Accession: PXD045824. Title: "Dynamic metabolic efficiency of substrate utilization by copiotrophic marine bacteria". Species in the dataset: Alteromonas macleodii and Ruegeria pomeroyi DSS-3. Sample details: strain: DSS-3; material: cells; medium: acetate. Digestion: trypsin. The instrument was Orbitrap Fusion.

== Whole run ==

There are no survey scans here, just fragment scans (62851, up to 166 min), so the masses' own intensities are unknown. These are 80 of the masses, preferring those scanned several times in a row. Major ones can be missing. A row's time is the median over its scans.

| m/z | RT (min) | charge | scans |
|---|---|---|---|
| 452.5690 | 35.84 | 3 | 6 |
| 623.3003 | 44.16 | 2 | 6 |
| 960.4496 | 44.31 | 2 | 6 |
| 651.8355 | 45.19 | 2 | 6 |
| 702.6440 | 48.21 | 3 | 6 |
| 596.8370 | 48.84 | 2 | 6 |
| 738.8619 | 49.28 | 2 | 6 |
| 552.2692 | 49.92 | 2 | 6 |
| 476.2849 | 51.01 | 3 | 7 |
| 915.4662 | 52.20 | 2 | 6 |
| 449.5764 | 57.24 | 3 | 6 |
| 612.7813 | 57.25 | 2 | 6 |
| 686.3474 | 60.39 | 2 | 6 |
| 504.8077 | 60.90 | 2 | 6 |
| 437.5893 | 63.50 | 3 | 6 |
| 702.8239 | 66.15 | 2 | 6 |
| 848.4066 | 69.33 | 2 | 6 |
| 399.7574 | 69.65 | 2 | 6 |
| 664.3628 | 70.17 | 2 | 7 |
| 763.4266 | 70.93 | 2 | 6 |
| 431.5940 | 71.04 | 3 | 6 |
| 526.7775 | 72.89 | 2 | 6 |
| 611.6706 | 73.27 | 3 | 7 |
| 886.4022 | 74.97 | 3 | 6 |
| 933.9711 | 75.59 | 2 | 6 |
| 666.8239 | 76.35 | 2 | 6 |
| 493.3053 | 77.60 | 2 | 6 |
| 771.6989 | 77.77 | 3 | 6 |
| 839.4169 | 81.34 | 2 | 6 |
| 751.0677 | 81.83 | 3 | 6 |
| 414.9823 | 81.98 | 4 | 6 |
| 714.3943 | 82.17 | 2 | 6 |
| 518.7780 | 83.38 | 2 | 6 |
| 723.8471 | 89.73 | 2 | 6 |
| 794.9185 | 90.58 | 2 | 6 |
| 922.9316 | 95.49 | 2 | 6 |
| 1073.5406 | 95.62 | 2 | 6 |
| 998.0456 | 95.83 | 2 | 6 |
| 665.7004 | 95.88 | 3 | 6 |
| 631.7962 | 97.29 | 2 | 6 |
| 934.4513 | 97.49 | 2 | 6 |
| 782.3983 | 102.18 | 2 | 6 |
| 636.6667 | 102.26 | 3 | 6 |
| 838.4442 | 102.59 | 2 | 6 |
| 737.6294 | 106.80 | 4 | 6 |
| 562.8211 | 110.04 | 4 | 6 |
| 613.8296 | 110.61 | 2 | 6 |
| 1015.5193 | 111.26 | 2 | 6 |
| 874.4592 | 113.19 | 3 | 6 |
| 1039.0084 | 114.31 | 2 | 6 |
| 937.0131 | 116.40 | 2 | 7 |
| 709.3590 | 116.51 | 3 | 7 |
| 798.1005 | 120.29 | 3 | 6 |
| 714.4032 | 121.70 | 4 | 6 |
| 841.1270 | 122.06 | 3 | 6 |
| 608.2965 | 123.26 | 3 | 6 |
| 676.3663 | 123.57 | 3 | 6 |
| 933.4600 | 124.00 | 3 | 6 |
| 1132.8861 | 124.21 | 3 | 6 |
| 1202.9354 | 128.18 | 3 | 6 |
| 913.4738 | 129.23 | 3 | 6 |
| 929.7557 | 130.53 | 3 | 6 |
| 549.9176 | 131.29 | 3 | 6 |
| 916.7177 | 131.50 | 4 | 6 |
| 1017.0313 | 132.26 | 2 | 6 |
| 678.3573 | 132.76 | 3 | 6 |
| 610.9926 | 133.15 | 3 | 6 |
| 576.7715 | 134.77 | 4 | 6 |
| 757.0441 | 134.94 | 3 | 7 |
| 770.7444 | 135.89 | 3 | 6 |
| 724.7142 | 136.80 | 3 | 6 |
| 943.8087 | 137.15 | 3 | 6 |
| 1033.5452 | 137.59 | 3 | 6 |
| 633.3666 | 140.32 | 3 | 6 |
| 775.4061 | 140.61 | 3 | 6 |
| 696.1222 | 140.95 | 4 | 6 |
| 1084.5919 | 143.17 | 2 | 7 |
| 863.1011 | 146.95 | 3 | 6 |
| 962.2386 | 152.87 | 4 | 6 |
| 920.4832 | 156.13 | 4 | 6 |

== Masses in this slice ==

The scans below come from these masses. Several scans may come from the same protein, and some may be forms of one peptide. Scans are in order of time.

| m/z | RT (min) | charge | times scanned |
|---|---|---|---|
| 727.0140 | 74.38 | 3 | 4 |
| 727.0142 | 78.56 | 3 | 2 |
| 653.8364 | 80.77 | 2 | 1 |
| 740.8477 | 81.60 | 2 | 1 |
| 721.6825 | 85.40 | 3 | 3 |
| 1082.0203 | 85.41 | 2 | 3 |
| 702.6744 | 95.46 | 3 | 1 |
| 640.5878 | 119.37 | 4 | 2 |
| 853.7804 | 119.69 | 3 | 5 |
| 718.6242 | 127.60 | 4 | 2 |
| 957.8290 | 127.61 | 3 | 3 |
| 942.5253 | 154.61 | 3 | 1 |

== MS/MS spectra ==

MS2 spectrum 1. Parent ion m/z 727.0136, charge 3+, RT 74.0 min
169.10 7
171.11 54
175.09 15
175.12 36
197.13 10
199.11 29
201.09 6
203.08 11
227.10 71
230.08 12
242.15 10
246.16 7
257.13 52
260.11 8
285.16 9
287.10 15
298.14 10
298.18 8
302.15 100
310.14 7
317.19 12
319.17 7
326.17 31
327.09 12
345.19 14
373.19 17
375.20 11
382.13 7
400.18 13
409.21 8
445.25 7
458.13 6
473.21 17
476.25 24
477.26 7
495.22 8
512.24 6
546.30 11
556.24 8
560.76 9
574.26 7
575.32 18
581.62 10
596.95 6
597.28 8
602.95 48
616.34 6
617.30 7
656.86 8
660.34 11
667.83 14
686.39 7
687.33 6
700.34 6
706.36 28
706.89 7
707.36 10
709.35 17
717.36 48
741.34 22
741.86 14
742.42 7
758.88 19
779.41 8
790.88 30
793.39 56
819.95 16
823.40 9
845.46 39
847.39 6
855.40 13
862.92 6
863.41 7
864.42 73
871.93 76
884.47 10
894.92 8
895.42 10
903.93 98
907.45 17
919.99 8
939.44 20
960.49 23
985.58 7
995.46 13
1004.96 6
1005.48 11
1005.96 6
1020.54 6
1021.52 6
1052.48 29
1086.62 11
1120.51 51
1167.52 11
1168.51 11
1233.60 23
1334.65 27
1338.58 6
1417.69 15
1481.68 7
Ions assigned: 169.10 internal AP, 171.11 b2, 175.09 internal MA-CO, 175.12 y1, 199.11 internal PE-CO, 203.08 internal MA, 227.10 internal PE, 246.16 y2, 298.14 internal APE, 302.15 b3, 317.19 y3, 326.17 internal PEV, 345.19 a4, 373.19 b4, 445.25 y4, 473.21 internal PEVM[+15.9949], 546.30 y5, 560.76 y10++, 574.26 internal PEVM[+15.9949]T, 617.30 y11++, 660.34 y6, 667.83 y12++, 700.34 y7-NH3, 709.35 y13-CH4SO++, 717.36 y7, 741.34 y13++, 758.88 y14-CH4SO++, 790.88 y14++, 823.40 y15-CH4SO++, 845.46 y8, 855.40 y15++, 871.93 y16-CH4SO++, 894.92 y16-H2O++, 895.42 y16-NH3++, 903.93 y16++, 907.45 y17-CH4SO++, 939.44 y17++, 960.49 y9, 1004.96 y18++, 1120.51 y10, 1233.60 y11, 1334.65 y12, 1417.69 y13-CH4SO, 1481.68 y13
ID: GLMAPEVM[+15.9949]TLC[+57.0215]DKGNTQAAR
Assignment confidence: 99%
Source protein: Isobutyryl-CoA dehydrogenase (SPO0693, Q5LVK7)
Further peaks fit a co-eluting peptide: LGNDGMASMVTAER (2+), giving 285.16 b3, 375.20 y3, 400.18 b4, 476.25 y4, 575.32 y5, 793.39 y7, 864.42 y8, 995.46 y9, 1052.48 y10, 1167.52 y11, 1338.58 y13

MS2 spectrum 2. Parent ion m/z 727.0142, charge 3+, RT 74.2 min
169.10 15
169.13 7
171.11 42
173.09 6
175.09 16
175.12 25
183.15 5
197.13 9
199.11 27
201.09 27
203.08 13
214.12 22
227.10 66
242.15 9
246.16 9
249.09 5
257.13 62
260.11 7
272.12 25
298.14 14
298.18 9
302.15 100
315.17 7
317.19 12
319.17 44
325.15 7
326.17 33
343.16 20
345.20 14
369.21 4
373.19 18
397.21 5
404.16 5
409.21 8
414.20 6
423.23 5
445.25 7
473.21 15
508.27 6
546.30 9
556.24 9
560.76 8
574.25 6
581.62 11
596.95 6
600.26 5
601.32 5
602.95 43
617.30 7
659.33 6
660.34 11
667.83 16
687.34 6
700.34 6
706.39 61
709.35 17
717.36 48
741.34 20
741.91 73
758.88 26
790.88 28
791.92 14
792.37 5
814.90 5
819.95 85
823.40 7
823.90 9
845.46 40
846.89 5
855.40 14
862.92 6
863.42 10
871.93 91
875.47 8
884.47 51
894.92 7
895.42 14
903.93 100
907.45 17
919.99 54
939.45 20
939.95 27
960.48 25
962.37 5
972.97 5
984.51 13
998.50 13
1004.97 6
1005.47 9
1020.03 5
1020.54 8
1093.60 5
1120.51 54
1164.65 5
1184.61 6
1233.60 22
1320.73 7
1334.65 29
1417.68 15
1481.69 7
The same precursor as scan 1 and at about the same time. Shared peaks include scan 1's y12++, y13, y13++, y14++, y15++, y16++, y17++ and y18++.
Ions assigned: 171.11 b2, 175.12 y1, 246.16 y2, 298.14 internal APE, 302.15 b3, 317.19 y3, 326.17 internal PEV, 345.20 a4, 373.19 b4, 397.21 internal APEV, 404.16 internal C[+57.0215]DK, 423.23 y8++, 445.25 y4, 473.21 internal PEVM[+15.9949], 560.76 y10++, 574.25 internal PEVM[+15.9949]T, 617.30 y11++, 660.34 y6, 667.83 y12++, 687.34 internal PEVM[+15.9949]TL, 700.34 y7-NH3, 709.35 y13-CH4SO++, 717.36 y7, 741.34 y13++, 758.88 y14-CH4SO++, 790.88 y14++, 823.40 y15-CH4SO++, 823.90 y15-CH4SO++ isotope, 845.46 y8, 846.89 y15-NH3++, 855.40 y15++, 871.93 y16-CH4SO++, 894.92 y16-H2O++, 895.42 y16-NH3++, 903.93 y16++, 907.45 y17-CH4SO++, 939.45 y17++, 939.95 y17++ isotope, 960.48 y9, 972.97 y18-CH4SO++, 1004.97 y18++, 1005.47 y18++ isotope, 1120.51 y10, 1233.60 y11, 1334.65 y12, 1417.68 y13-CH4SO, 1481.69 y13
ID: GLMAPEVM[+15.9949]TLC[+57.0215]DKGNTQAAR
Assignment confidence: 99%
Source protein: Isobutyryl-CoA dehydrogenase (SPO0693, Q5LVK7)

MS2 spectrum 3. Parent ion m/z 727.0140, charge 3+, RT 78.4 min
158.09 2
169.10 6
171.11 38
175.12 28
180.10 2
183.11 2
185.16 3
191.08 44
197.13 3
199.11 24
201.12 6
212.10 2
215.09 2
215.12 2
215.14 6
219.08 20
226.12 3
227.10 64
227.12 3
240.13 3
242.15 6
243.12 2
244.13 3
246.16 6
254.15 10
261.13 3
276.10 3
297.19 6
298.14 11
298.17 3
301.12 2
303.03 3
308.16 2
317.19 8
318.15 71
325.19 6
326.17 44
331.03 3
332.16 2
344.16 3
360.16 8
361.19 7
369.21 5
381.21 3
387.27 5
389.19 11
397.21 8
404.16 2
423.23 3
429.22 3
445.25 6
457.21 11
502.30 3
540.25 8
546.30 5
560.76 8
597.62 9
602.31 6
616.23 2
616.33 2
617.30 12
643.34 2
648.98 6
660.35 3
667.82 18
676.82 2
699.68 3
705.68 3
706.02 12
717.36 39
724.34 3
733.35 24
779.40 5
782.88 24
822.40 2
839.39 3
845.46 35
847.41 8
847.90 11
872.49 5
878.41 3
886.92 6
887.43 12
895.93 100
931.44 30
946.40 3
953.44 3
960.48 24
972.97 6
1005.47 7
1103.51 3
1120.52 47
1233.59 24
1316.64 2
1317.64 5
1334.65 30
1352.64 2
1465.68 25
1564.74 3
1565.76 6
The same precursor as scan 2, but 4 min later. A modification may sit on another residue here, which would move the fragments between the two sites. The peaks in common include that scan's y8++, y9, y10, y10++, y11, y11++, y12 and y12++.
Ions assigned: 158.09 y1-NH3, 169.10 internal AP, 171.11 b2, 175.12 y1, 191.08 internal M[+15.9949]A-CO, 197.13 internal TL-H2O, 199.11 internal PE-CO, 215.14 internal TL, 219.08 internal M[+15.9949]A, 227.10 internal PE, 244.13 internal DK, 246.16 y2, 254.15 b3-CH4SO, 261.13 internal LM[+15.9949], 298.14 internal APE, 308.16 internal PEV-H2O, 317.19 y3, 318.15 b3, 325.19 b4-CH4SO, 326.17 internal PEV, 332.16 internal LM[+15.9949]A, 360.16 internal EVM, 361.19 a4, 389.19 b4, 397.21 internal APEV, 404.16 internal C[+57.0215]DK, 423.23 y8++, 429.22 internal LM[+15.9949]AP, 445.25 y4, 457.21 internal PEVM, 546.30 y5, 560.76 y10++, 617.30 y11++, 660.35 y6, 667.82 y12++, 705.68 precursor-CH4SO+++, 717.36 y7, 724.34 y13-H2O++, 733.35 y13++, 782.88 y14++, 845.46 y8, 847.41 y15++, 886.92 y16-H2O++, 887.43 y16-NH3++, 895.93 y16++, 931.44 y17++, 960.48 y9, 1120.52 y10, 1233.59 y11, 1316.64 y12-H2O, 1317.64 y12-NH3, 1334.65 y12, 1465.68 y13, 1564.74 y14
ID: GLM[+15.9949]APEVMTLC[+57.0215]DKGNTQAAR
Assignment confidence: 99%
Source protein: Isobutyryl-CoA dehydrogenase (SPO0693, Q5LVK7)

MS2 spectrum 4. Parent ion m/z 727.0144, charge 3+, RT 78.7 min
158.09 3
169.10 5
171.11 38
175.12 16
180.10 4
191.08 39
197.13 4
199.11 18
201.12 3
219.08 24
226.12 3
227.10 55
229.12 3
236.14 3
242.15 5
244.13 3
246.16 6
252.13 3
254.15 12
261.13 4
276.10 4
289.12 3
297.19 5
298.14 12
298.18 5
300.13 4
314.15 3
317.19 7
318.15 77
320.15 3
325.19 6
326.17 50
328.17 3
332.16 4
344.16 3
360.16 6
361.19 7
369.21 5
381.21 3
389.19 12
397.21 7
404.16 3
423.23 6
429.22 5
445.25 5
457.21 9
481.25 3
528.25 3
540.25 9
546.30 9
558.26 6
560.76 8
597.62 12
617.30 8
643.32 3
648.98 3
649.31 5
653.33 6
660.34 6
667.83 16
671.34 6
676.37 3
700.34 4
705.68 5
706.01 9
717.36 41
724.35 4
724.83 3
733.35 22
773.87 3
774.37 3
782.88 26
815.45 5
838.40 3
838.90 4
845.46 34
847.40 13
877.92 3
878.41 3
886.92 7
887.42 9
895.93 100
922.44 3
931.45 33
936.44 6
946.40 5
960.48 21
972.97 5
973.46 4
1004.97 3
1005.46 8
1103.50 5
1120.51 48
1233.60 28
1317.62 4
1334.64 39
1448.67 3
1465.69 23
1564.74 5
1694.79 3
The same precursor as scan 2, but 4 min later. A modification may sit on another residue here, which would move the fragments between the two sites. Recurring here: that scan's y9, y10, y10++, y11, y11++, y12, y12++ and y18++.
Ions assigned: 158.09 y1-NH3, 169.10 internal AP, 171.11 b2, 175.12 y1, 191.08 internal M[+15.9949]A-CO, 199.11 internal PE-CO, 201.12 internal EV-CO, 219.08 internal M[+15.9949]A, 227.10 internal PE, 229.12 internal EV, 244.13 internal DK, 246.16 y2, 254.15 b3-CH4SO, 261.13 internal LM[+15.9949], 298.14 internal APE, 300.13 b3-H2O, 317.19 y3, 318.15 b3, 325.19 b4-CH4SO, 326.17 internal PEV, 332.16 internal LM[+15.9949]A, 360.16 internal EVM, 361.19 a4, 389.19 b4, 397.21 internal APEV, 404.16 internal C[+57.0215]DK, 423.23 y8++, 429.22 internal LM[+15.9949]AP, 445.25 y4, 457.21 internal PEVM, 546.30 y5, 558.26 internal PEVMT, 560.76 y10++, 617.30 y11++, 643.32 y6-NH3, 660.34 y6, 667.83 y12++, 671.34 internal PEVMTL, 700.34 y7-NH3, 705.68 precursor-CH4SO+++, 706.01 precursor-CH4SO+++ isotope, 717.36 y7, 724.83 y13-NH3++, 733.35 y13++, 773.87 y14-H2O++, 774.37 y14-NH3++, 782.88 y14++, 838.40 y15-H2O++, 838.90 y15-NH3++, 845.46 y8, 847.40 y15++, 886.92 y16-H2O++, 887.42 y16-NH3++, 895.93 y16++, 922.44 y17-H2O++, 931.45 y17++, 960.48 y9, 1004.97 y18++, 1103.50 y10-NH3, 1120.51 y10, 1233.60 y11, 1317.62 y12-NH3, 1334.64 y12, 1448.67 y13-NH3, 1465.69 y13, 1564.74 y14
ID: GLM[+15.9949]APEVMTLC[+57.0215]DKGNTQAAR
Assignment confidence: 99%
Source protein: Isobutyryl-CoA dehydrogenase (SPO0693, Q5LVK7)

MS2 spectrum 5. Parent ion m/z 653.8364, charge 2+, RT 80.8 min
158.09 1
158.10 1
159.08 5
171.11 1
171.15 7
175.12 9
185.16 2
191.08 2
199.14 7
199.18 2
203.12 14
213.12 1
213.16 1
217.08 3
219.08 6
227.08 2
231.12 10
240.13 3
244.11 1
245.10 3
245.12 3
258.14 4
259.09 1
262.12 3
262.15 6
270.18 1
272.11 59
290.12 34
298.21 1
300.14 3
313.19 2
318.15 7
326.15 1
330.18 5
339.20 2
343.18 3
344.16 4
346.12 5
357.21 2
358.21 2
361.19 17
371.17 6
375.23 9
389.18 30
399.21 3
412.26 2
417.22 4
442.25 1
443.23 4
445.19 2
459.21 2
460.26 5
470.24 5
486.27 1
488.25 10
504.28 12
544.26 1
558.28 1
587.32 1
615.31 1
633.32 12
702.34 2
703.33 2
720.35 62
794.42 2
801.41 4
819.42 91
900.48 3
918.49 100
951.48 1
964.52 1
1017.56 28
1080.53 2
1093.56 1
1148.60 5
Ions assigned: 158.09 y1-NH3, 159.08 b2, 171.15 internal VV-CO, 175.12 y1, 191.08 internal SM-CO, 199.14 internal VV, 203.12 internal MV-CO, 217.08 internal SE, 219.08 internal SM, 231.12 internal MV, 245.12 y2-NH3, 259.09 internal EE, 262.12 a3, 262.15 y2, 272.11 b3-H2O, 290.12 b3, 298.21 internal VVV, 300.14 internal SMV-H2O, 318.15 internal SMV, 330.18 internal MVV, 346.12 internal SEE, 358.21 y3-NH3, 361.19 a4, 371.17 b4-H2O, 375.23 y3, 389.18 b4, 417.22 internal SMVV, 445.19 internal VSEE, 459.21 internal SEEL, 460.26 a5, 470.24 b5-H2O, 486.27 y4-H2O, 488.25 b5, 504.28 y4, 587.32 b6, 615.31 y5-H2O, 633.32 y5, 702.34 y6-H2O, 720.35 y6, 801.41 y7-H2O, 819.42 y7, 900.48 y8-H2O, 918.49 y8, 1017.56 y9, 1148.60 y10
ID: ASMVVVSEELSR
Assignment confidence: 99%
Source protein: Isobutyryl-CoA dehydrogenase (SPO0693, Q5LVK7)

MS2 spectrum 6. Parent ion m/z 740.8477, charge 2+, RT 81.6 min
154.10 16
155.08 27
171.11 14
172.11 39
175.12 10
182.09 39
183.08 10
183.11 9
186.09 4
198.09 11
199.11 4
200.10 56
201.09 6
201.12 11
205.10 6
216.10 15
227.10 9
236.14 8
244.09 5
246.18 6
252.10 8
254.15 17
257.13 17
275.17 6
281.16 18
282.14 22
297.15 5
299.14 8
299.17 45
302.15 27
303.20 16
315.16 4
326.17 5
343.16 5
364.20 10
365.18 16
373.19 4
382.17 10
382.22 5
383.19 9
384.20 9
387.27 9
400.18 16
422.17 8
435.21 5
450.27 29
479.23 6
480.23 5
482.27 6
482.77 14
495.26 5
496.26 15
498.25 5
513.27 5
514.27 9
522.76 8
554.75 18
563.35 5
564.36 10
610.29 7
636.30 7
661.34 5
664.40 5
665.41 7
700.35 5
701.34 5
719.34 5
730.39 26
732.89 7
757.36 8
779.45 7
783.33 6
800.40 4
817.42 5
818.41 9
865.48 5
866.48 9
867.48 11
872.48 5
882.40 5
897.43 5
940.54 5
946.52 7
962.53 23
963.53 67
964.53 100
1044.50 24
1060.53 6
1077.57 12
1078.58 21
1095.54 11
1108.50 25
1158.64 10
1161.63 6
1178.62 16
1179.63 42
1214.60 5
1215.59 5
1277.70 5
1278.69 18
Against scan 1, this peptide measures about 698.34 Da lighter. Shared peaks include scan 1's b2, b3 and b4. Shifted by that mass, divided by the ion's charge: scan 1's y10 to 422.17 (y3 here), y12 to 636.30 (y5 here), y13 to 783.33 (y6 here), y16++ to 554.75 (y9++ here).
Ions assigned: 171.11 b2, 302.15 b3, 373.19 b4, 422.17 y3, 554.75 y9++, 636.30 y5, 719.34 y6-CH4SO, 783.33 y6, 882.40 y7, 1044.50 y9-CH4SO, 1108.50 y9
ID: GLMAPEVM[+15.9949]TLC[+57.0215]DK
Assignment confidence: 90%
Source protein: Isobutyryl-CoA dehydrogenase (SPO0693, Q5LVK7)

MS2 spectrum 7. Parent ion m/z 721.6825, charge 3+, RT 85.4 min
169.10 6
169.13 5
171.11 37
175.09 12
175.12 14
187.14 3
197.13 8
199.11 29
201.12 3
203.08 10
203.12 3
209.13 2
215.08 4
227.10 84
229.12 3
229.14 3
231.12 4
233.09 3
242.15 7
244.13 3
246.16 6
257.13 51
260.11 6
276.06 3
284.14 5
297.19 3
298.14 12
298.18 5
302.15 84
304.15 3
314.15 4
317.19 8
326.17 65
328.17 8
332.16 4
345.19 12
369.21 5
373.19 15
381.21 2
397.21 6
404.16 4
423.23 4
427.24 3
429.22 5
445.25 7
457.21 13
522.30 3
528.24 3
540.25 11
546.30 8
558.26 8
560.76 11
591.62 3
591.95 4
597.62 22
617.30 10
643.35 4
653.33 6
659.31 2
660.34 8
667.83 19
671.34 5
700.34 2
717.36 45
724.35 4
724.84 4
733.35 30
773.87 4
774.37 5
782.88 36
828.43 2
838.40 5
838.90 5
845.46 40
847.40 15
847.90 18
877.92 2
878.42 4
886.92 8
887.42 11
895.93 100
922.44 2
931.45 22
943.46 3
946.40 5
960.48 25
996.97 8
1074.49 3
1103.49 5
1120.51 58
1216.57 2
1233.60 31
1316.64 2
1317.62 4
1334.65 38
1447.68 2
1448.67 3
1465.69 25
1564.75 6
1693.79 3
Compared with scan 1, this peptide measures about 15.99 Da lighter. The peaks in common include scan 1's y8, y9, y10, y10++, y11, y11++, y12 and y12++. Moved by the same mass, divided by the ion's charge: scan 1's y13 to 1465.69, y13++ to 733.35, y14++ to 782.88, y15++ to 847.40, y16++ to 895.93.
Ions assigned: 169.10 internal AP, 171.11 b2, 175.09 internal MA-CO, 175.12 y1, 199.11 internal PE-CO, 201.12 internal EV-CO, 203.08 internal MA, 203.12 internal VM-CO, 215.08 internal MT-H2O, 227.10 internal PE, 229.12 internal EV, 231.12 internal VM, 233.09 internal MT, 244.13 internal DK, 246.16 y2, 276.06 internal C[+57.0215]D, 284.14 b3-H2O, 298.14 internal APE, 302.15 b3, 314.15 internal VMT-H2O, 317.19 y3, 326.17 internal PEV, 332.16 internal VMT, 345.19 a4, 373.19 b4, 397.21 internal APEV, 404.16 internal C[+57.0215]DK, 423.23 y8++, 445.25 y4, 457.21 internal PEVM, 546.30 y5, 558.26 internal PEVMT, 560.76 y10++, 617.30 y11++, 659.31 y12-NH3++, 660.34 y6, 667.83 y12++, 671.34 internal PEVMTL, 700.34 y7-NH3, 717.36 y7, 724.35 y13-H2O++, 724.84 y13-NH3++, 733.35 y13++, 773.87 y14-H2O++, 774.37 y14-NH3++, 782.88 y14++, 828.43 y8-NH3, 838.40 y15-H2O++, 838.90 y15-H2O++ isotope, 845.46 y8, 847.40 y15++, 847.90 y15++ isotope, 886.92 y16-H2O++, 887.42 y16-NH3++, 895.93 y16++, 922.44 y17-H2O++, 931.45 y17++, 943.46 y9-NH3, 960.48 y9, 996.97 y18++, 1103.49 y10-NH3, 1120.51 y10, 1216.57 y11-NH3, 1233.60 y11, 1316.64 y12-H2O, 1317.62 y12-NH3, 1334.65 y12, 1447.68 y13-H2O, 1448.67 y13-NH3, 1465.69 y13, 1564.75 y14, 1693.79 y15
ID: GLMAPEVMTLC[+57.0215]DKGNTQAAR
Assignment confidence: 99%
Source protein: Isobutyryl-CoA dehydrogenase (SPO0693, Q5LVK7)

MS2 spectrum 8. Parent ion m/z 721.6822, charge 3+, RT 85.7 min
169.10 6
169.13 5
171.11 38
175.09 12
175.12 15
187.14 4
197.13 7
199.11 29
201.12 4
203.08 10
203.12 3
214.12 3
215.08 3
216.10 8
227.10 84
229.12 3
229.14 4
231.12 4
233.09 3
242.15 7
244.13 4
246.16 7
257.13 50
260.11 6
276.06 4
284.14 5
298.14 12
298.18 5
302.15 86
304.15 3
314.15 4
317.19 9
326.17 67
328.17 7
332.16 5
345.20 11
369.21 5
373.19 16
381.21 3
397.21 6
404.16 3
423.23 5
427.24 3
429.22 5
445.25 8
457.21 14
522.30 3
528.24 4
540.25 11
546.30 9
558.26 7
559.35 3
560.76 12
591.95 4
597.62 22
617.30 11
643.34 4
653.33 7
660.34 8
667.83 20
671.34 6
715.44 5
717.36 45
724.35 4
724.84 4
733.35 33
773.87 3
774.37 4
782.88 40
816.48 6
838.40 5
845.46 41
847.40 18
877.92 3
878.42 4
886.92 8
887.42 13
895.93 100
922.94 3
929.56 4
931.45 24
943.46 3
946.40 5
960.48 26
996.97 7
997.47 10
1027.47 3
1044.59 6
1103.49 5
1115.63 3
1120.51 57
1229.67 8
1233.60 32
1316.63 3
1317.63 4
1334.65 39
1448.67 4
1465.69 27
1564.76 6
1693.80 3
Same precursor as scan 7 and at about the same time. Recurring here: that scan's y13++, y14, y14++, y15, y15++, y16++, y17++ and y18++.
Ions assigned: 169.10 internal AP, 171.11 b2, 175.09 internal MA-CO, 175.12 y1, 199.11 internal PE-CO, 201.12 internal EV-CO, 203.08 internal MA, 203.12 internal VM-CO, 215.08 internal MT-H2O, 216.10 internal NT, 227.10 internal PE, 229.12 internal EV, 231.12 internal VM, 233.09 internal MT, 244.13 internal DK, 246.16 y2, 276.06 internal C[+57.0215]D, 284.14 b3-H2O, 298.14 internal APE, 302.15 b3, 314.15 internal VMT-H2O, 317.19 y3, 326.17 internal PEV, 332.16 internal VMT, 345.20 a4, 373.19 b4, 397.21 internal APEV, 404.16 internal C[+57.0215]DK, 423.23 y8++, 445.25 y4, 457.21 internal PEVM, 546.30 y5, 558.26 internal PEVMT, 560.76 y10++, 617.30 y11++, 660.34 y6, 667.83 y12++, 671.34 internal PEVMTL, 717.36 y7, 724.35 y13-H2O++, 724.84 y13-NH3++, 733.35 y13++, 773.87 y14-H2O++, 774.37 y14-NH3++, 782.88 y14++, 838.40 y15-H2O++, 845.46 y8, 847.40 y15++, 886.92 y16-H2O++, 887.42 y16-NH3++, 895.93 y16++, 922.94 y17-NH3++, 931.45 y17++, 943.46 y9-NH3, 960.48 y9, 996.97 y18++, 997.47 y18++ isotope, 1103.49 y10-NH3, 1120.51 y10, 1233.60 y11, 1316.63 y12-H2O, 1317.63 y12-NH3, 1334.65 y12, 1448.67 y13-NH3, 1465.69 y13, 1564.76 y14, 1693.80 y15
ID: GLMAPEVMTLC[+57.0215]DKGNTQAAR
Assignment confidence: 99%
Source protein: Isobutyryl-CoA dehydrogenase (SPO0693, Q5LVK7)

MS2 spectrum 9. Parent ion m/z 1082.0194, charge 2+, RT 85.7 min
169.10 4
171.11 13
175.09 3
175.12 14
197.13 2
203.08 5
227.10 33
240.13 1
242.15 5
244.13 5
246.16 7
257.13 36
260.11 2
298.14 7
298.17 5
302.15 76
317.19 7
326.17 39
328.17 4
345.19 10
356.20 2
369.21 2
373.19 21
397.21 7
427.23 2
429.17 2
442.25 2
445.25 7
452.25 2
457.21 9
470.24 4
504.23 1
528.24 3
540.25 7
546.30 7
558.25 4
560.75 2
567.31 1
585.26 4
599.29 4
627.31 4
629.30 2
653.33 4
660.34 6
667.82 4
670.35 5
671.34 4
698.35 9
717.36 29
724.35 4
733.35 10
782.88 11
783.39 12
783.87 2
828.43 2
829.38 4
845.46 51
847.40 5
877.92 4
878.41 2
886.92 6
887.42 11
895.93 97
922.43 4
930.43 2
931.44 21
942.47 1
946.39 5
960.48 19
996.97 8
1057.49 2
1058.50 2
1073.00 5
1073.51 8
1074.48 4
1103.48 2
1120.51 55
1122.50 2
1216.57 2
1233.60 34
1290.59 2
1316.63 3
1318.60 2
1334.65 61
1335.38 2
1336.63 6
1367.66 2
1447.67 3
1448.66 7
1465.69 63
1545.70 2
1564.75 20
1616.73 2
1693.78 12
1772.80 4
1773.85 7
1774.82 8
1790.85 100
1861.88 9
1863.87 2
Same neutral mass as scan 8, at another charge and at about the same time. The peaks in common include that scan's y13++, y14, y14++, y15, y15++, y16++, y17++ and y18++.
Ions assigned: 169.10 internal AP, 171.11 b2, 175.09 internal MA-CO, 175.12 y1, 203.08 internal MA, 227.10 internal PE, 244.13 internal DK, 246.16 y2, 298.14 internal APE, 302.15 b3, 317.19 y3, 326.17 internal PEV, 345.19 a4, 373.19 b4, 397.21 internal APEV, 442.25 a5, 445.25 y4, 457.21 internal PEVM, 470.24 b5, 546.30 y5, 558.25 internal PEVMT, 560.75 y10++, 599.29 b6, 660.34 y6, 667.82 y12++, 671.34 internal PEVMTL, 698.35 b7, 717.36 y7, 724.35 y13-H2O++, 733.35 y13++, 782.88 y14++, 783.39 y14++ isotope, 828.43 y8-NH3, 829.38 b8, 845.46 y8, 847.40 y15++, 886.92 y16-H2O++, 887.42 y16-NH3++, 895.93 y16++, 922.43 y17-H2O++, 930.43 b9, 931.44 y17++, 942.47 y9-H2O, 960.48 y9, 996.97 y18++, 1073.51 precursor-NH3++, 1103.48 y10-NH3, 1120.51 y10, 1216.57 y11-NH3, 1233.60 y11, 1290.59 a12, 1316.63 y12-H2O, 1318.60 b12, 1334.65 y12, 1447.67 y13-H2O, 1448.66 y13-NH3, 1465.69 y13, 1564.75 y14, 1693.78 y15, 1790.85 y16, 1861.88 y17
ID: GLMAPEVMTLC[+57.0215]DKGNTQAAR
Assignment confidence: 99%
Source protein: Isobutyryl-CoA dehydrogenase (SPO0693, Q5LVK7)

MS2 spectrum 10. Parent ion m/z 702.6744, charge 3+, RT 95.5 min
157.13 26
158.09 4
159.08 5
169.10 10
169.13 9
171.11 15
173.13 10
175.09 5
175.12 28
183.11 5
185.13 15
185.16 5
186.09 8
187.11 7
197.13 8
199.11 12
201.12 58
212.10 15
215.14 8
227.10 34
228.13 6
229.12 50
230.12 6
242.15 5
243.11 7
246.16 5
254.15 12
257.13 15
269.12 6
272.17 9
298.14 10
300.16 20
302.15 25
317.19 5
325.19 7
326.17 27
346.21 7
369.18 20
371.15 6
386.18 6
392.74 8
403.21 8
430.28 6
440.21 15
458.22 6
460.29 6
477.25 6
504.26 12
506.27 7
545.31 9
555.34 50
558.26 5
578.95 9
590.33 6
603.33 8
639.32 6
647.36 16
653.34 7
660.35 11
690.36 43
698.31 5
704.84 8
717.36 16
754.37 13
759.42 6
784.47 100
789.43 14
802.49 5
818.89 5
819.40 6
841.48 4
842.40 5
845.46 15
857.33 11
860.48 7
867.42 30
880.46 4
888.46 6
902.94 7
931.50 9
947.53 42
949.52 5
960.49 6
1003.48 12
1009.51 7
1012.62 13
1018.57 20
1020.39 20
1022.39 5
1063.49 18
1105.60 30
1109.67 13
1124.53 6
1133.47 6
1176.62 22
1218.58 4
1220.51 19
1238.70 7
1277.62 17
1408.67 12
Relative to scan 9, the neutral mass is about 57.02 Da lighter. The peaks in common include scan 9's b3, y1, y2, y3, y6, y7, y8 and y9. Moved by the same mass, divided by the ion's charge: that scan's y10 to 1063.49, y12 to 1277.62, y12++ to 639.32, y13 to 1408.67, y13++ to 704.84.
Ions assigned: 158.09 y1-NH3, 171.11 b2, 175.12 y1, 246.16 y2, 302.15 b3, 317.19 y3, 639.32 y12++, 660.35 y6, 704.84 y13++, 717.36 y7, 754.37 y14++, 818.89 y15++, 819.40 y15++ isotope, 845.46 y8, 867.42 y16++, 902.94 y17++, 960.49 y9, 1063.49 y10, 1277.62 y12, 1408.67 y13
ID: GLMAPEVMTLCDKGNTQAAR
Assignment confidence: 99%
Source protein: Isobutyryl-CoA dehydrogenase (SPO0693, Q5LVK7)

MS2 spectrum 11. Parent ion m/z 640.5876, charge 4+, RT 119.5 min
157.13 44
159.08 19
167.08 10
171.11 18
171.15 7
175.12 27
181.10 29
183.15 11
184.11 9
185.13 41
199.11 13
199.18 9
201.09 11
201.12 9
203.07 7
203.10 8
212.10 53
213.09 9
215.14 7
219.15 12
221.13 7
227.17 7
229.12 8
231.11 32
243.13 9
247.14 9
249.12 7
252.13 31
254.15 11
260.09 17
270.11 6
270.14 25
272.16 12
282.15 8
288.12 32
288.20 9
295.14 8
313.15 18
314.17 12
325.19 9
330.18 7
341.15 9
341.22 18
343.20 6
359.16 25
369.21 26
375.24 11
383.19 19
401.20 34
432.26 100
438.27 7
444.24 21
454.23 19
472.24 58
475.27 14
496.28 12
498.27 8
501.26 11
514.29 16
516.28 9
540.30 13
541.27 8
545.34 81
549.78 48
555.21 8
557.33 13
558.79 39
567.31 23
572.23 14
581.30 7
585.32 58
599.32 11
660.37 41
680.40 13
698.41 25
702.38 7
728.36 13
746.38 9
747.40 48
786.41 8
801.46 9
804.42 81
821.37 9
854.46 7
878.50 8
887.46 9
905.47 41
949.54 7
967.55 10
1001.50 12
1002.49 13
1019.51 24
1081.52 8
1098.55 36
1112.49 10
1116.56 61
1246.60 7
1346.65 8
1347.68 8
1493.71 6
Ions assigned: 157.13 a2, 159.08 internal AS, 171.11 internal AV, 175.12 y1, 181.10 internal PT-H2O, 184.11 internal PN-CO, 185.13 b2, 199.11 internal PT, 199.18 internal IL-CO, 201.09 internal AE, 201.12 internal SL, 203.07 internal SD, 212.10 internal PN, 215.14 internal EI-CO, 219.15 internal VF-CO, 221.13 internal FT-CO, 227.17 internal IL, 229.12 internal DL, 231.11 internal FT-H2O, 243.13 internal EI, 247.14 internal VF, 249.12 internal FT, 252.13 internal PTA-H2O, 254.15 b3-H2O, 260.09 internal GSD, 270.11 internal SAE-H2O, 270.14 internal PTA, 272.16 b3, 288.12 internal SAE, 288.20 y2, 295.14 internal PNT-H2O, 313.15 internal PNT, 325.19 b4-H2O, 341.15 internal EPN, 343.20 b4, 359.16 internal ASAE, 369.21 internal PTAV, 375.24 y3, 401.20 internal SAEI, 432.26 y4, 454.23 b5-H2O, 472.24 b5, 501.26 y10-H2O++, 516.28 internal PTAVF, 545.34 y5, 549.78 y11-H2O++, 557.33 a6, 558.79 y11++, 567.31 b6-H2O, 572.23 internal PNTGSD, 585.32 b6, 660.37 y6, 680.40 b7-H2O, 698.41 b7, 747.40 y7, 786.41 y8-H2O, 804.42 y8, 878.50 b9-H2O, 887.46 y9-H2O, 905.47 y9, 949.54 b10-H2O, 967.55 b10, 1001.50 y10-H2O, 1002.49 y10-H2O isotope, 1019.51 y10, 1098.55 y11-H2O, 1116.56 y11, 1346.65 y13, 1493.71 y14
ID: IASAEILPTAVFTEPNTGSDLGSLR
Assignment confidence: 99%
Source protein: Isobutyryl-CoA dehydrogenase (SPO0693, Q5LVK7)

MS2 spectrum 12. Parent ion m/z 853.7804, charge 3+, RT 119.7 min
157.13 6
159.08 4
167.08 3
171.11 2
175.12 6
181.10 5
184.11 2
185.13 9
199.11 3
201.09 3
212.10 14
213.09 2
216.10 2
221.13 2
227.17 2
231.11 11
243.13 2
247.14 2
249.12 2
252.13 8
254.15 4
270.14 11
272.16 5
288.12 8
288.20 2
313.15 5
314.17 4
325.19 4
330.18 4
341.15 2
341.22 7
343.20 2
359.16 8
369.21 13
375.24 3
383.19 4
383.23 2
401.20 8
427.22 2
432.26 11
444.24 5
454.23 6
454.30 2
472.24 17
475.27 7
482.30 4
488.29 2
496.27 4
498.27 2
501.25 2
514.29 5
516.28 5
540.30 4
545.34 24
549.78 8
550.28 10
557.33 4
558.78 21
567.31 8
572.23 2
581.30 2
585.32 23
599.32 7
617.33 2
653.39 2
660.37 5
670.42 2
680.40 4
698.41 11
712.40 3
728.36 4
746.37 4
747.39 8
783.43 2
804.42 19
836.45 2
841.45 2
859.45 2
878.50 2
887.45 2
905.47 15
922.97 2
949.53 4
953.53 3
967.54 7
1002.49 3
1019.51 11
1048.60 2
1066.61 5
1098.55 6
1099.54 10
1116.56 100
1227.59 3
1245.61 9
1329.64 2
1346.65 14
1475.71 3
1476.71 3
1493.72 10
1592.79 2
Same neutral mass as scan 11, in a different charge state and at about the same time. Recurring here: that scan's y7, y8, y9, y10, y11, y11++, y13 and y14.
Ions assigned: 157.13 a2, 159.08 internal AS, 171.11 internal AV, 175.12 y1, 181.10 internal PT-H2O, 184.11 internal PN-CO, 185.13 b2, 199.11 internal PT, 201.09 internal AE, 212.10 internal PN, 216.10 internal NT, 221.13 internal FT-CO, 227.17 internal IL, 231.11 internal FT-H2O, 243.13 internal EI, 247.14 internal VF, 249.12 internal FT, 252.13 internal PTA-H2O, 254.15 b3-H2O, 270.14 internal PTA, 272.16 b3, 288.12 internal SAE, 288.20 y2, 313.15 internal PNT, 314.17 internal AEI, 325.19 b4-H2O, 341.15 internal EPN, 343.20 b4, 359.16 internal ASAE, 369.21 internal PTAV, 375.24 y3, 383.23 internal LPTA, 401.20 internal SAEI, 432.26 y4, 444.24 a5, 454.23 b5-H2O, 472.24 b5, 501.25 y10-H2O++, 516.28 internal PTAVF, 545.34 y5, 549.78 y11-H2O++, 550.28 y11-NH3++, 557.33 a6, 558.78 y11++, 567.31 b6-H2O, 572.23 internal PNTGSD, 585.32 b6, 617.33 internal PTAVFT, 660.37 y6, 680.40 b7-H2O, 698.41 b7, 747.39 y7, 804.42 y8, 878.50 b9-H2O, 887.45 y9-H2O, 905.47 y9, 949.53 b10-H2O, 967.54 b10, 1002.49 y10-NH3, 1019.51 y10, 1048.60 b11-H2O, 1066.61 b11, 1098.55 y11-H2O, 1099.54 y11-NH3, 1116.56 y11, 1227.59 y12-H2O, 1245.61 y12, 1346.65 y13, 1475.71 y14-H2O, 1476.71 y14-H2O isotope, 1493.72 y14, 1592.79 y15
ID: IASAEILPTAVFTEPNTGSDLGSLR
Assignment confidence: 99%
Source protein: Isobutyryl-CoA dehydrogenase (SPO0693, Q5LVK7)

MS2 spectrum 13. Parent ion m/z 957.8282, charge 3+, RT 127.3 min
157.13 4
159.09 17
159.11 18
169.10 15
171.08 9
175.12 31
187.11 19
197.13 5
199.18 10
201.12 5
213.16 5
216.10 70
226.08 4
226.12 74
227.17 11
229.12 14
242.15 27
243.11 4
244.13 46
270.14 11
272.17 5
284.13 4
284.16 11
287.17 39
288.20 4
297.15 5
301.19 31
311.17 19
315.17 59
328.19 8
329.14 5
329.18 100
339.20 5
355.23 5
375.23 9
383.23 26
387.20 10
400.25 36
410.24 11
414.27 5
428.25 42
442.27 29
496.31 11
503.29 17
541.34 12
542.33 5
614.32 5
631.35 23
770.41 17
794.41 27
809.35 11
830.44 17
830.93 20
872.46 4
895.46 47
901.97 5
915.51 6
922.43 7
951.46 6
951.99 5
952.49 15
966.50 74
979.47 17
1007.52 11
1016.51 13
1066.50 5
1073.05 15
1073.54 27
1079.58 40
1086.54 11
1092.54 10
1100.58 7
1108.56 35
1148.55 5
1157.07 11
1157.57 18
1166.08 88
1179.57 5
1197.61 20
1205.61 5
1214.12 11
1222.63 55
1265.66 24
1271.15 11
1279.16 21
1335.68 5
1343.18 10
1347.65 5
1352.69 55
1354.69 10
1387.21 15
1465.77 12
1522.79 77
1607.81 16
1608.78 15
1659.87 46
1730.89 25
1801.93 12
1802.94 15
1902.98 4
Ions assigned: 159.09 imm(W), 159.11 a2, 169.10 b2-H2O, 175.12 y1, 187.11 b2, 199.18 internal LI-CO, 201.12 internal LS, 216.10 internal QS, 226.12 b3-H2O, 227.17 internal LI, 229.12 internal ID, 242.15 internal GAL, 243.11 internal NQ, 244.13 b3, 287.17 a4, 288.20 y2, 297.15 b4-H2O, 311.17 internal QSL-H2O, 315.17 b4, 329.18 internal QSL, 355.23 internal GALI, 375.23 y3, 400.25 a5, 410.24 b5-H2O, 428.25 b5, 503.29 y4, 541.34 b6, 614.32 y5-NH3, 631.35 y5, 794.41 y6, 830.44 y14++, 830.93 y14++ isotope, 895.46 y7, 951.99 y17++, 966.50 y8, 1007.52 y18-NH3++, 1073.05 y19++, 1073.54 y19++ isotope, 1079.58 y9, 1108.56 y20++, 1157.07 y21-H2O++, 1157.57 y21-NH3++, 1166.08 y21++, 1214.12 y22-NH3++, 1222.63 y22++, 1265.66 y10, 1279.16 y23++, 1335.68 y11-NH3, 1343.18 y25++, 1352.69 y11, 1465.77 y12, 1522.79 y13, 1659.87 y14, 1730.89 y15, 1801.93 y16, 1802.94 y16 isotope, 1902.98 y17
ID: VSGALIDANQTAAHGLSWLATYQQSLR
Assignment confidence: 50%
Alternative assignments: VSGALLDANQTAAHGLSWLATYQQSLR (prob. 50%)
The sequence fits with Ile and with Leu.
Source protein: Isobutyryl-CoA dehydrogenase (SPO0693, Q5LVK7)

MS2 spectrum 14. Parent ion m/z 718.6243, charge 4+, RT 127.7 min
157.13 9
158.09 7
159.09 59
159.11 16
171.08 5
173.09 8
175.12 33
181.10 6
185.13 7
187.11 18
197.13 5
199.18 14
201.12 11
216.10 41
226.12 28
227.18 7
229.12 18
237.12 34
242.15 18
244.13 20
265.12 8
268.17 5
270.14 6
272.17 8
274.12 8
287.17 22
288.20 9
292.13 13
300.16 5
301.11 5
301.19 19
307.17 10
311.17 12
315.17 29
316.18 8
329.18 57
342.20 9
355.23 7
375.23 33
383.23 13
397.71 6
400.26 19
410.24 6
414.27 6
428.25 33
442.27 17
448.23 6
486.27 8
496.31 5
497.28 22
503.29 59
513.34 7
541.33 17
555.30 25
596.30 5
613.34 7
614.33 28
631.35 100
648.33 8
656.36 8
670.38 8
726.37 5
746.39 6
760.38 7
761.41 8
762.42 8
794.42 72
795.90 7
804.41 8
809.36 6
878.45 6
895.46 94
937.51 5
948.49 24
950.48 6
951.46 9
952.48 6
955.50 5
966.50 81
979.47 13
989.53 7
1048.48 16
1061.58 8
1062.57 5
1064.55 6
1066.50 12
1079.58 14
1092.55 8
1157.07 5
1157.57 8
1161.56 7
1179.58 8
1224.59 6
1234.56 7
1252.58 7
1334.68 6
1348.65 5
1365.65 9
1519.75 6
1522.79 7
Ions assigned: 157.13 internal AL-CO, 158.09 y1-NH3, 159.09 imm(W), 159.11 a2, 173.09 internal TA, 175.12 y1, 185.13 internal AL, 187.11 b2, 199.18 internal LI-CO, 201.12 internal LS, 216.10 internal QS, 226.12 b3-H2O, 227.18 internal LI, 229.12 internal ID, 237.12 internal TY-CO, 242.15 internal GAL, 244.13 b3, 265.12 internal TY, 274.12 internal SW, 287.17 a4, 288.20 y2, 292.13 internal YQ, 300.16 internal IDA, 301.11 internal DAN, 307.17 y5-H2O++, 311.17 internal QSL-H2O, 315.17 b4, 316.18 y5++, 329.18 internal QSL, 342.20 internal LID, 355.23 internal GALI, 375.23 y3, 397.71 y6++, 400.26 a5, 410.24 b5-H2O, 428.25 b5, 448.23 y7++, 486.27 y4-NH3, 503.29 y4, 513.34 a6, 541.33 b6, 613.34 y5-H2O, 614.33 y5-NH3, 631.35 y5, 656.36 b7, 794.42 y6, 895.46 y7, 948.49 y8-H2O, 952.48 b10-NH3, 966.50 y8, 1061.58 y9-H2O, 1062.57 y9-NH3, 1079.58 y9, 1157.07 y21-H2O++, 1157.57 y21-NH3++, 1334.68 y11-H2O, 1522.79 y13
ID: VSGALIDANQTAAHGLSWLATYQQSLR
Assignment confidence: 50%
Alternative assignments: VSGALLDANQTAAHGLSWLATYQQSLR (prob. 50%)
The sequence fits with Ile and with Leu.
Source protein: Isobutyryl-CoA dehydrogenase (SPO0693, Q5LVK7)

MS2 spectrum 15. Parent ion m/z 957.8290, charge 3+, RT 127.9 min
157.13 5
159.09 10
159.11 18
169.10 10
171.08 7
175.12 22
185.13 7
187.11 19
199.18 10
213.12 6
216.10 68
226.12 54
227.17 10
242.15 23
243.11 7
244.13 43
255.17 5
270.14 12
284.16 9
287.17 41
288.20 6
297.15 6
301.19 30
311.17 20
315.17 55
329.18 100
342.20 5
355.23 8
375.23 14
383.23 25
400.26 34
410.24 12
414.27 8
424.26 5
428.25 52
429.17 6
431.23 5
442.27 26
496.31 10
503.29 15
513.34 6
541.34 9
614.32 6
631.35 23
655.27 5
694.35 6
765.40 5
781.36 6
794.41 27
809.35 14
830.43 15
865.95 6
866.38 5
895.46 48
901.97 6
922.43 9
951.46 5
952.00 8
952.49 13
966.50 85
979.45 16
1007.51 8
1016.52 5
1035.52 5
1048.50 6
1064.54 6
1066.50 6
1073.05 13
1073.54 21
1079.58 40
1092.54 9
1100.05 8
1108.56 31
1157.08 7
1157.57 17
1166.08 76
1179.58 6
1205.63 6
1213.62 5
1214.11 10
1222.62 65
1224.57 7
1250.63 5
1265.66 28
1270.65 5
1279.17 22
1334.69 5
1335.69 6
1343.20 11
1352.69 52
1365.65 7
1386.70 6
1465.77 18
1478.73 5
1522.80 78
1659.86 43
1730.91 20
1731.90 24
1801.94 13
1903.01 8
Ions assigned: 157.13 internal AL-CO, 159.09 imm(W), 159.11 a2, 169.10 b2-H2O, 175.12 y1, 185.13 internal AL, 187.11 b2, 199.18 internal LI-CO, 216.10 internal QS, 226.12 b3-H2O, 227.17 internal LI, 242.15 internal GAL, 243.11 internal NQ, 244.13 b3, 287.17 a4, 288.20 y2, 297.15 b4-H2O, 311.17 internal QSL-H2O, 315.17 b4, 329.18 internal QSL, 342.20 internal LID, 355.23 internal GALI, 375.23 y3, 400.26 a5, 410.24 b5-H2O, 428.25 b5, 429.17 internal DANQ, 503.29 y4, 513.34 a6, 541.34 b6, 614.32 y5-NH3, 631.35 y5, 794.41 y6, 830.43 y14++, 865.95 y15++, 895.46 y7, 952.00 y17++, 966.50 y8, 1007.51 y18-NH3++, 1064.54 y19-NH3++, 1073.05 y19++, 1073.54 y19++ isotope, 1079.58 y9, 1100.05 y20-NH3++, 1108.56 y20++, 1157.08 y21-H2O++, 1157.57 y21-NH3++, 1166.08 y21++, 1213.62 y22-H2O++, 1214.11 y22-NH3++, 1222.62 y22++, 1265.66 y10, 1270.65 y23-NH3++, 1279.17 y23++, 1334.69 y11-H2O, 1335.69 y11-NH3, 1343.20 y25++, 1352.69 y11, 1386.70 y26++, 1465.77 y12, 1522.80 y13, 1659.86 y14, 1730.91 y15, 1731.90 y15 isotope, 1801.94 y16, 1903.01 y17
ID: VSGALIDANQTAAHGLSWLATYQQSLR
Assignment confidence: 50%
Alternative assignments: VSGALLDANQTAAHGLSWLATYQQSLR (prob. 50%)
The sequence fits with Ile and with Leu.
Source protein: Isobutyryl-CoA dehydrogenase (SPO0693, Q5LVK7)

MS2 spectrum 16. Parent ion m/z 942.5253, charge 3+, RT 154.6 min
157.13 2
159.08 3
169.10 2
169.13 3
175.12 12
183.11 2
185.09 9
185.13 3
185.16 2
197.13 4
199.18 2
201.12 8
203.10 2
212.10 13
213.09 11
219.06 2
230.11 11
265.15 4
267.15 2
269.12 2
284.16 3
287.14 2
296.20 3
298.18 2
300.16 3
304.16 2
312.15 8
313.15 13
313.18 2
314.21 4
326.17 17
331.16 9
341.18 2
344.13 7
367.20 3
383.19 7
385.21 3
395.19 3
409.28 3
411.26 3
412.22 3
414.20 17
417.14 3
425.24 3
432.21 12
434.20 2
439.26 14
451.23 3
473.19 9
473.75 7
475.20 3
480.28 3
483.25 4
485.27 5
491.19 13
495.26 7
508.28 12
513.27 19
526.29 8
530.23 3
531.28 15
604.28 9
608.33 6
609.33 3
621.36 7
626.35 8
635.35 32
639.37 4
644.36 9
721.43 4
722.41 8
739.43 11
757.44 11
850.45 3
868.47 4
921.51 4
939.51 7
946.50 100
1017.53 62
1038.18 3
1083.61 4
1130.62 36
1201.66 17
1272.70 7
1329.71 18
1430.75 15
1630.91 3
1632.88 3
Ions assigned: 157.13 internal AL-CO, 159.08 internal TG, 169.10 internal AP, 169.13 internal PV-CO, 175.12 y1, 183.11 internal TV-H2O, 185.09 b2-H2O, 185.13 internal AL, 197.13 internal PV, 201.12 internal TV, 203.10 b2, 212.10 internal TQ-H2O, 213.09 internal PD, 230.11 internal TQ, 287.14 y2-NH3, 296.20 internal TVL-H2O, 300.16 internal DAL, 304.16 y2, 312.15 internal PVD, 313.15 b3-H2O, 314.21 internal TVL, 326.17 internal LPD, 331.16 b3, 383.19 internal APVD, 414.20 b4-H2O, 432.21 b4, 434.20 y3-NH3, 439.26 internal LLPD, 451.23 y3, 473.75 y8++, 513.27 b5-H2O, 526.29 internal PDLLS, 531.28 b5, 626.35 b6-H2O, 635.35 y5, 639.37 internal PDLLSL, 644.36 b6, 739.43 b7-H2O, 757.44 b7, 946.50 y8, 1017.53 y9, 1130.62 y10, 1201.66 y11, 1272.70 y12, 1329.71 y13, 1430.75 y14
ID: TTQTVLLPDLLSLTGAALAPVDALFER
Assignment confidence: 99%
Source protein: Isobutyryl-CoA dehydrogenase (SPO0693, Q5LVK7)

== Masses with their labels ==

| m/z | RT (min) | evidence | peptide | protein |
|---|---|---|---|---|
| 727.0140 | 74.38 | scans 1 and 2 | GLMAPEVM[+15.9949]TLC[+57.0215]DKGNTQAAR | Isobutyryl-CoA dehydrogenase (Q5LVK7) |
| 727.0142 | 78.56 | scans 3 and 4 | GLM[+15.9949]APEVMTLC[+57.0215]DKGNTQAAR | Isobutyryl-CoA dehydrogenase (Q5LVK7) |
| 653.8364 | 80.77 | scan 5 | ASMVVVSEELSR | Isobutyryl-CoA dehydrogenase (Q5LVK7) |
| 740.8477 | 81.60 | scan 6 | GLMAPEVM[+15.9949]TLC[+57.0215]DK | Isobutyryl-CoA dehydrogenase (Q5LVK7) |
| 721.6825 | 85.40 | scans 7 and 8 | GLMAPEVMTLC[+57.0215]DKGNTQAAR | Isobutyryl-CoA dehydrogenase (Q5LVK7) |
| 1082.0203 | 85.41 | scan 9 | GLMAPEVMTLC[+57.0215]DKGNTQAAR | Isobutyryl-CoA dehydrogenase (Q5LVK7) |
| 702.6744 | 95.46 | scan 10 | GLMAPEVMTLCDKGNTQAAR | Isobutyryl-CoA dehydrogenase (Q5LVK7) |
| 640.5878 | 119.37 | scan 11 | IASAEILPTAVFTEPNTGSDLGSLR | Isobutyryl-CoA dehydrogenase (Q5LVK7) |
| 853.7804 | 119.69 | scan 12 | IASAEILPTAVFTEPNTGSDLGSLR | Isobutyryl-CoA dehydrogenase (Q5LVK7) |
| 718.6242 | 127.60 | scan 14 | VSGALIDANQTAAHGLSWLATYQQSLR (I or L uncertain) | Isobutyryl-CoA dehydrogenase (Q5LVK7) |
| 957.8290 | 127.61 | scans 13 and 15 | VSGALIDANQTAAHGLSWLATYQQSLR (I or L uncertain) | Isobutyryl-CoA dehydrogenase (Q5LVK7) |
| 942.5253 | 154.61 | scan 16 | TTQTVLLPDLLSLTGAALAPVDALFER | Isobutyryl-CoA dehydrogenase (Q5LVK7) |

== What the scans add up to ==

- Scans 1, 2, 3, 4, 5, 6, 7, 8, 9, 10, 11, 12, 13, 14, 15 and 16: 6 peptides of Isobutyryl-CoA dehydrogenase (SPO0693, Q5LVK7). These scans cover residues 12-38, 53-79, 139-158, 242-253 and 288-312 of its 564 residues.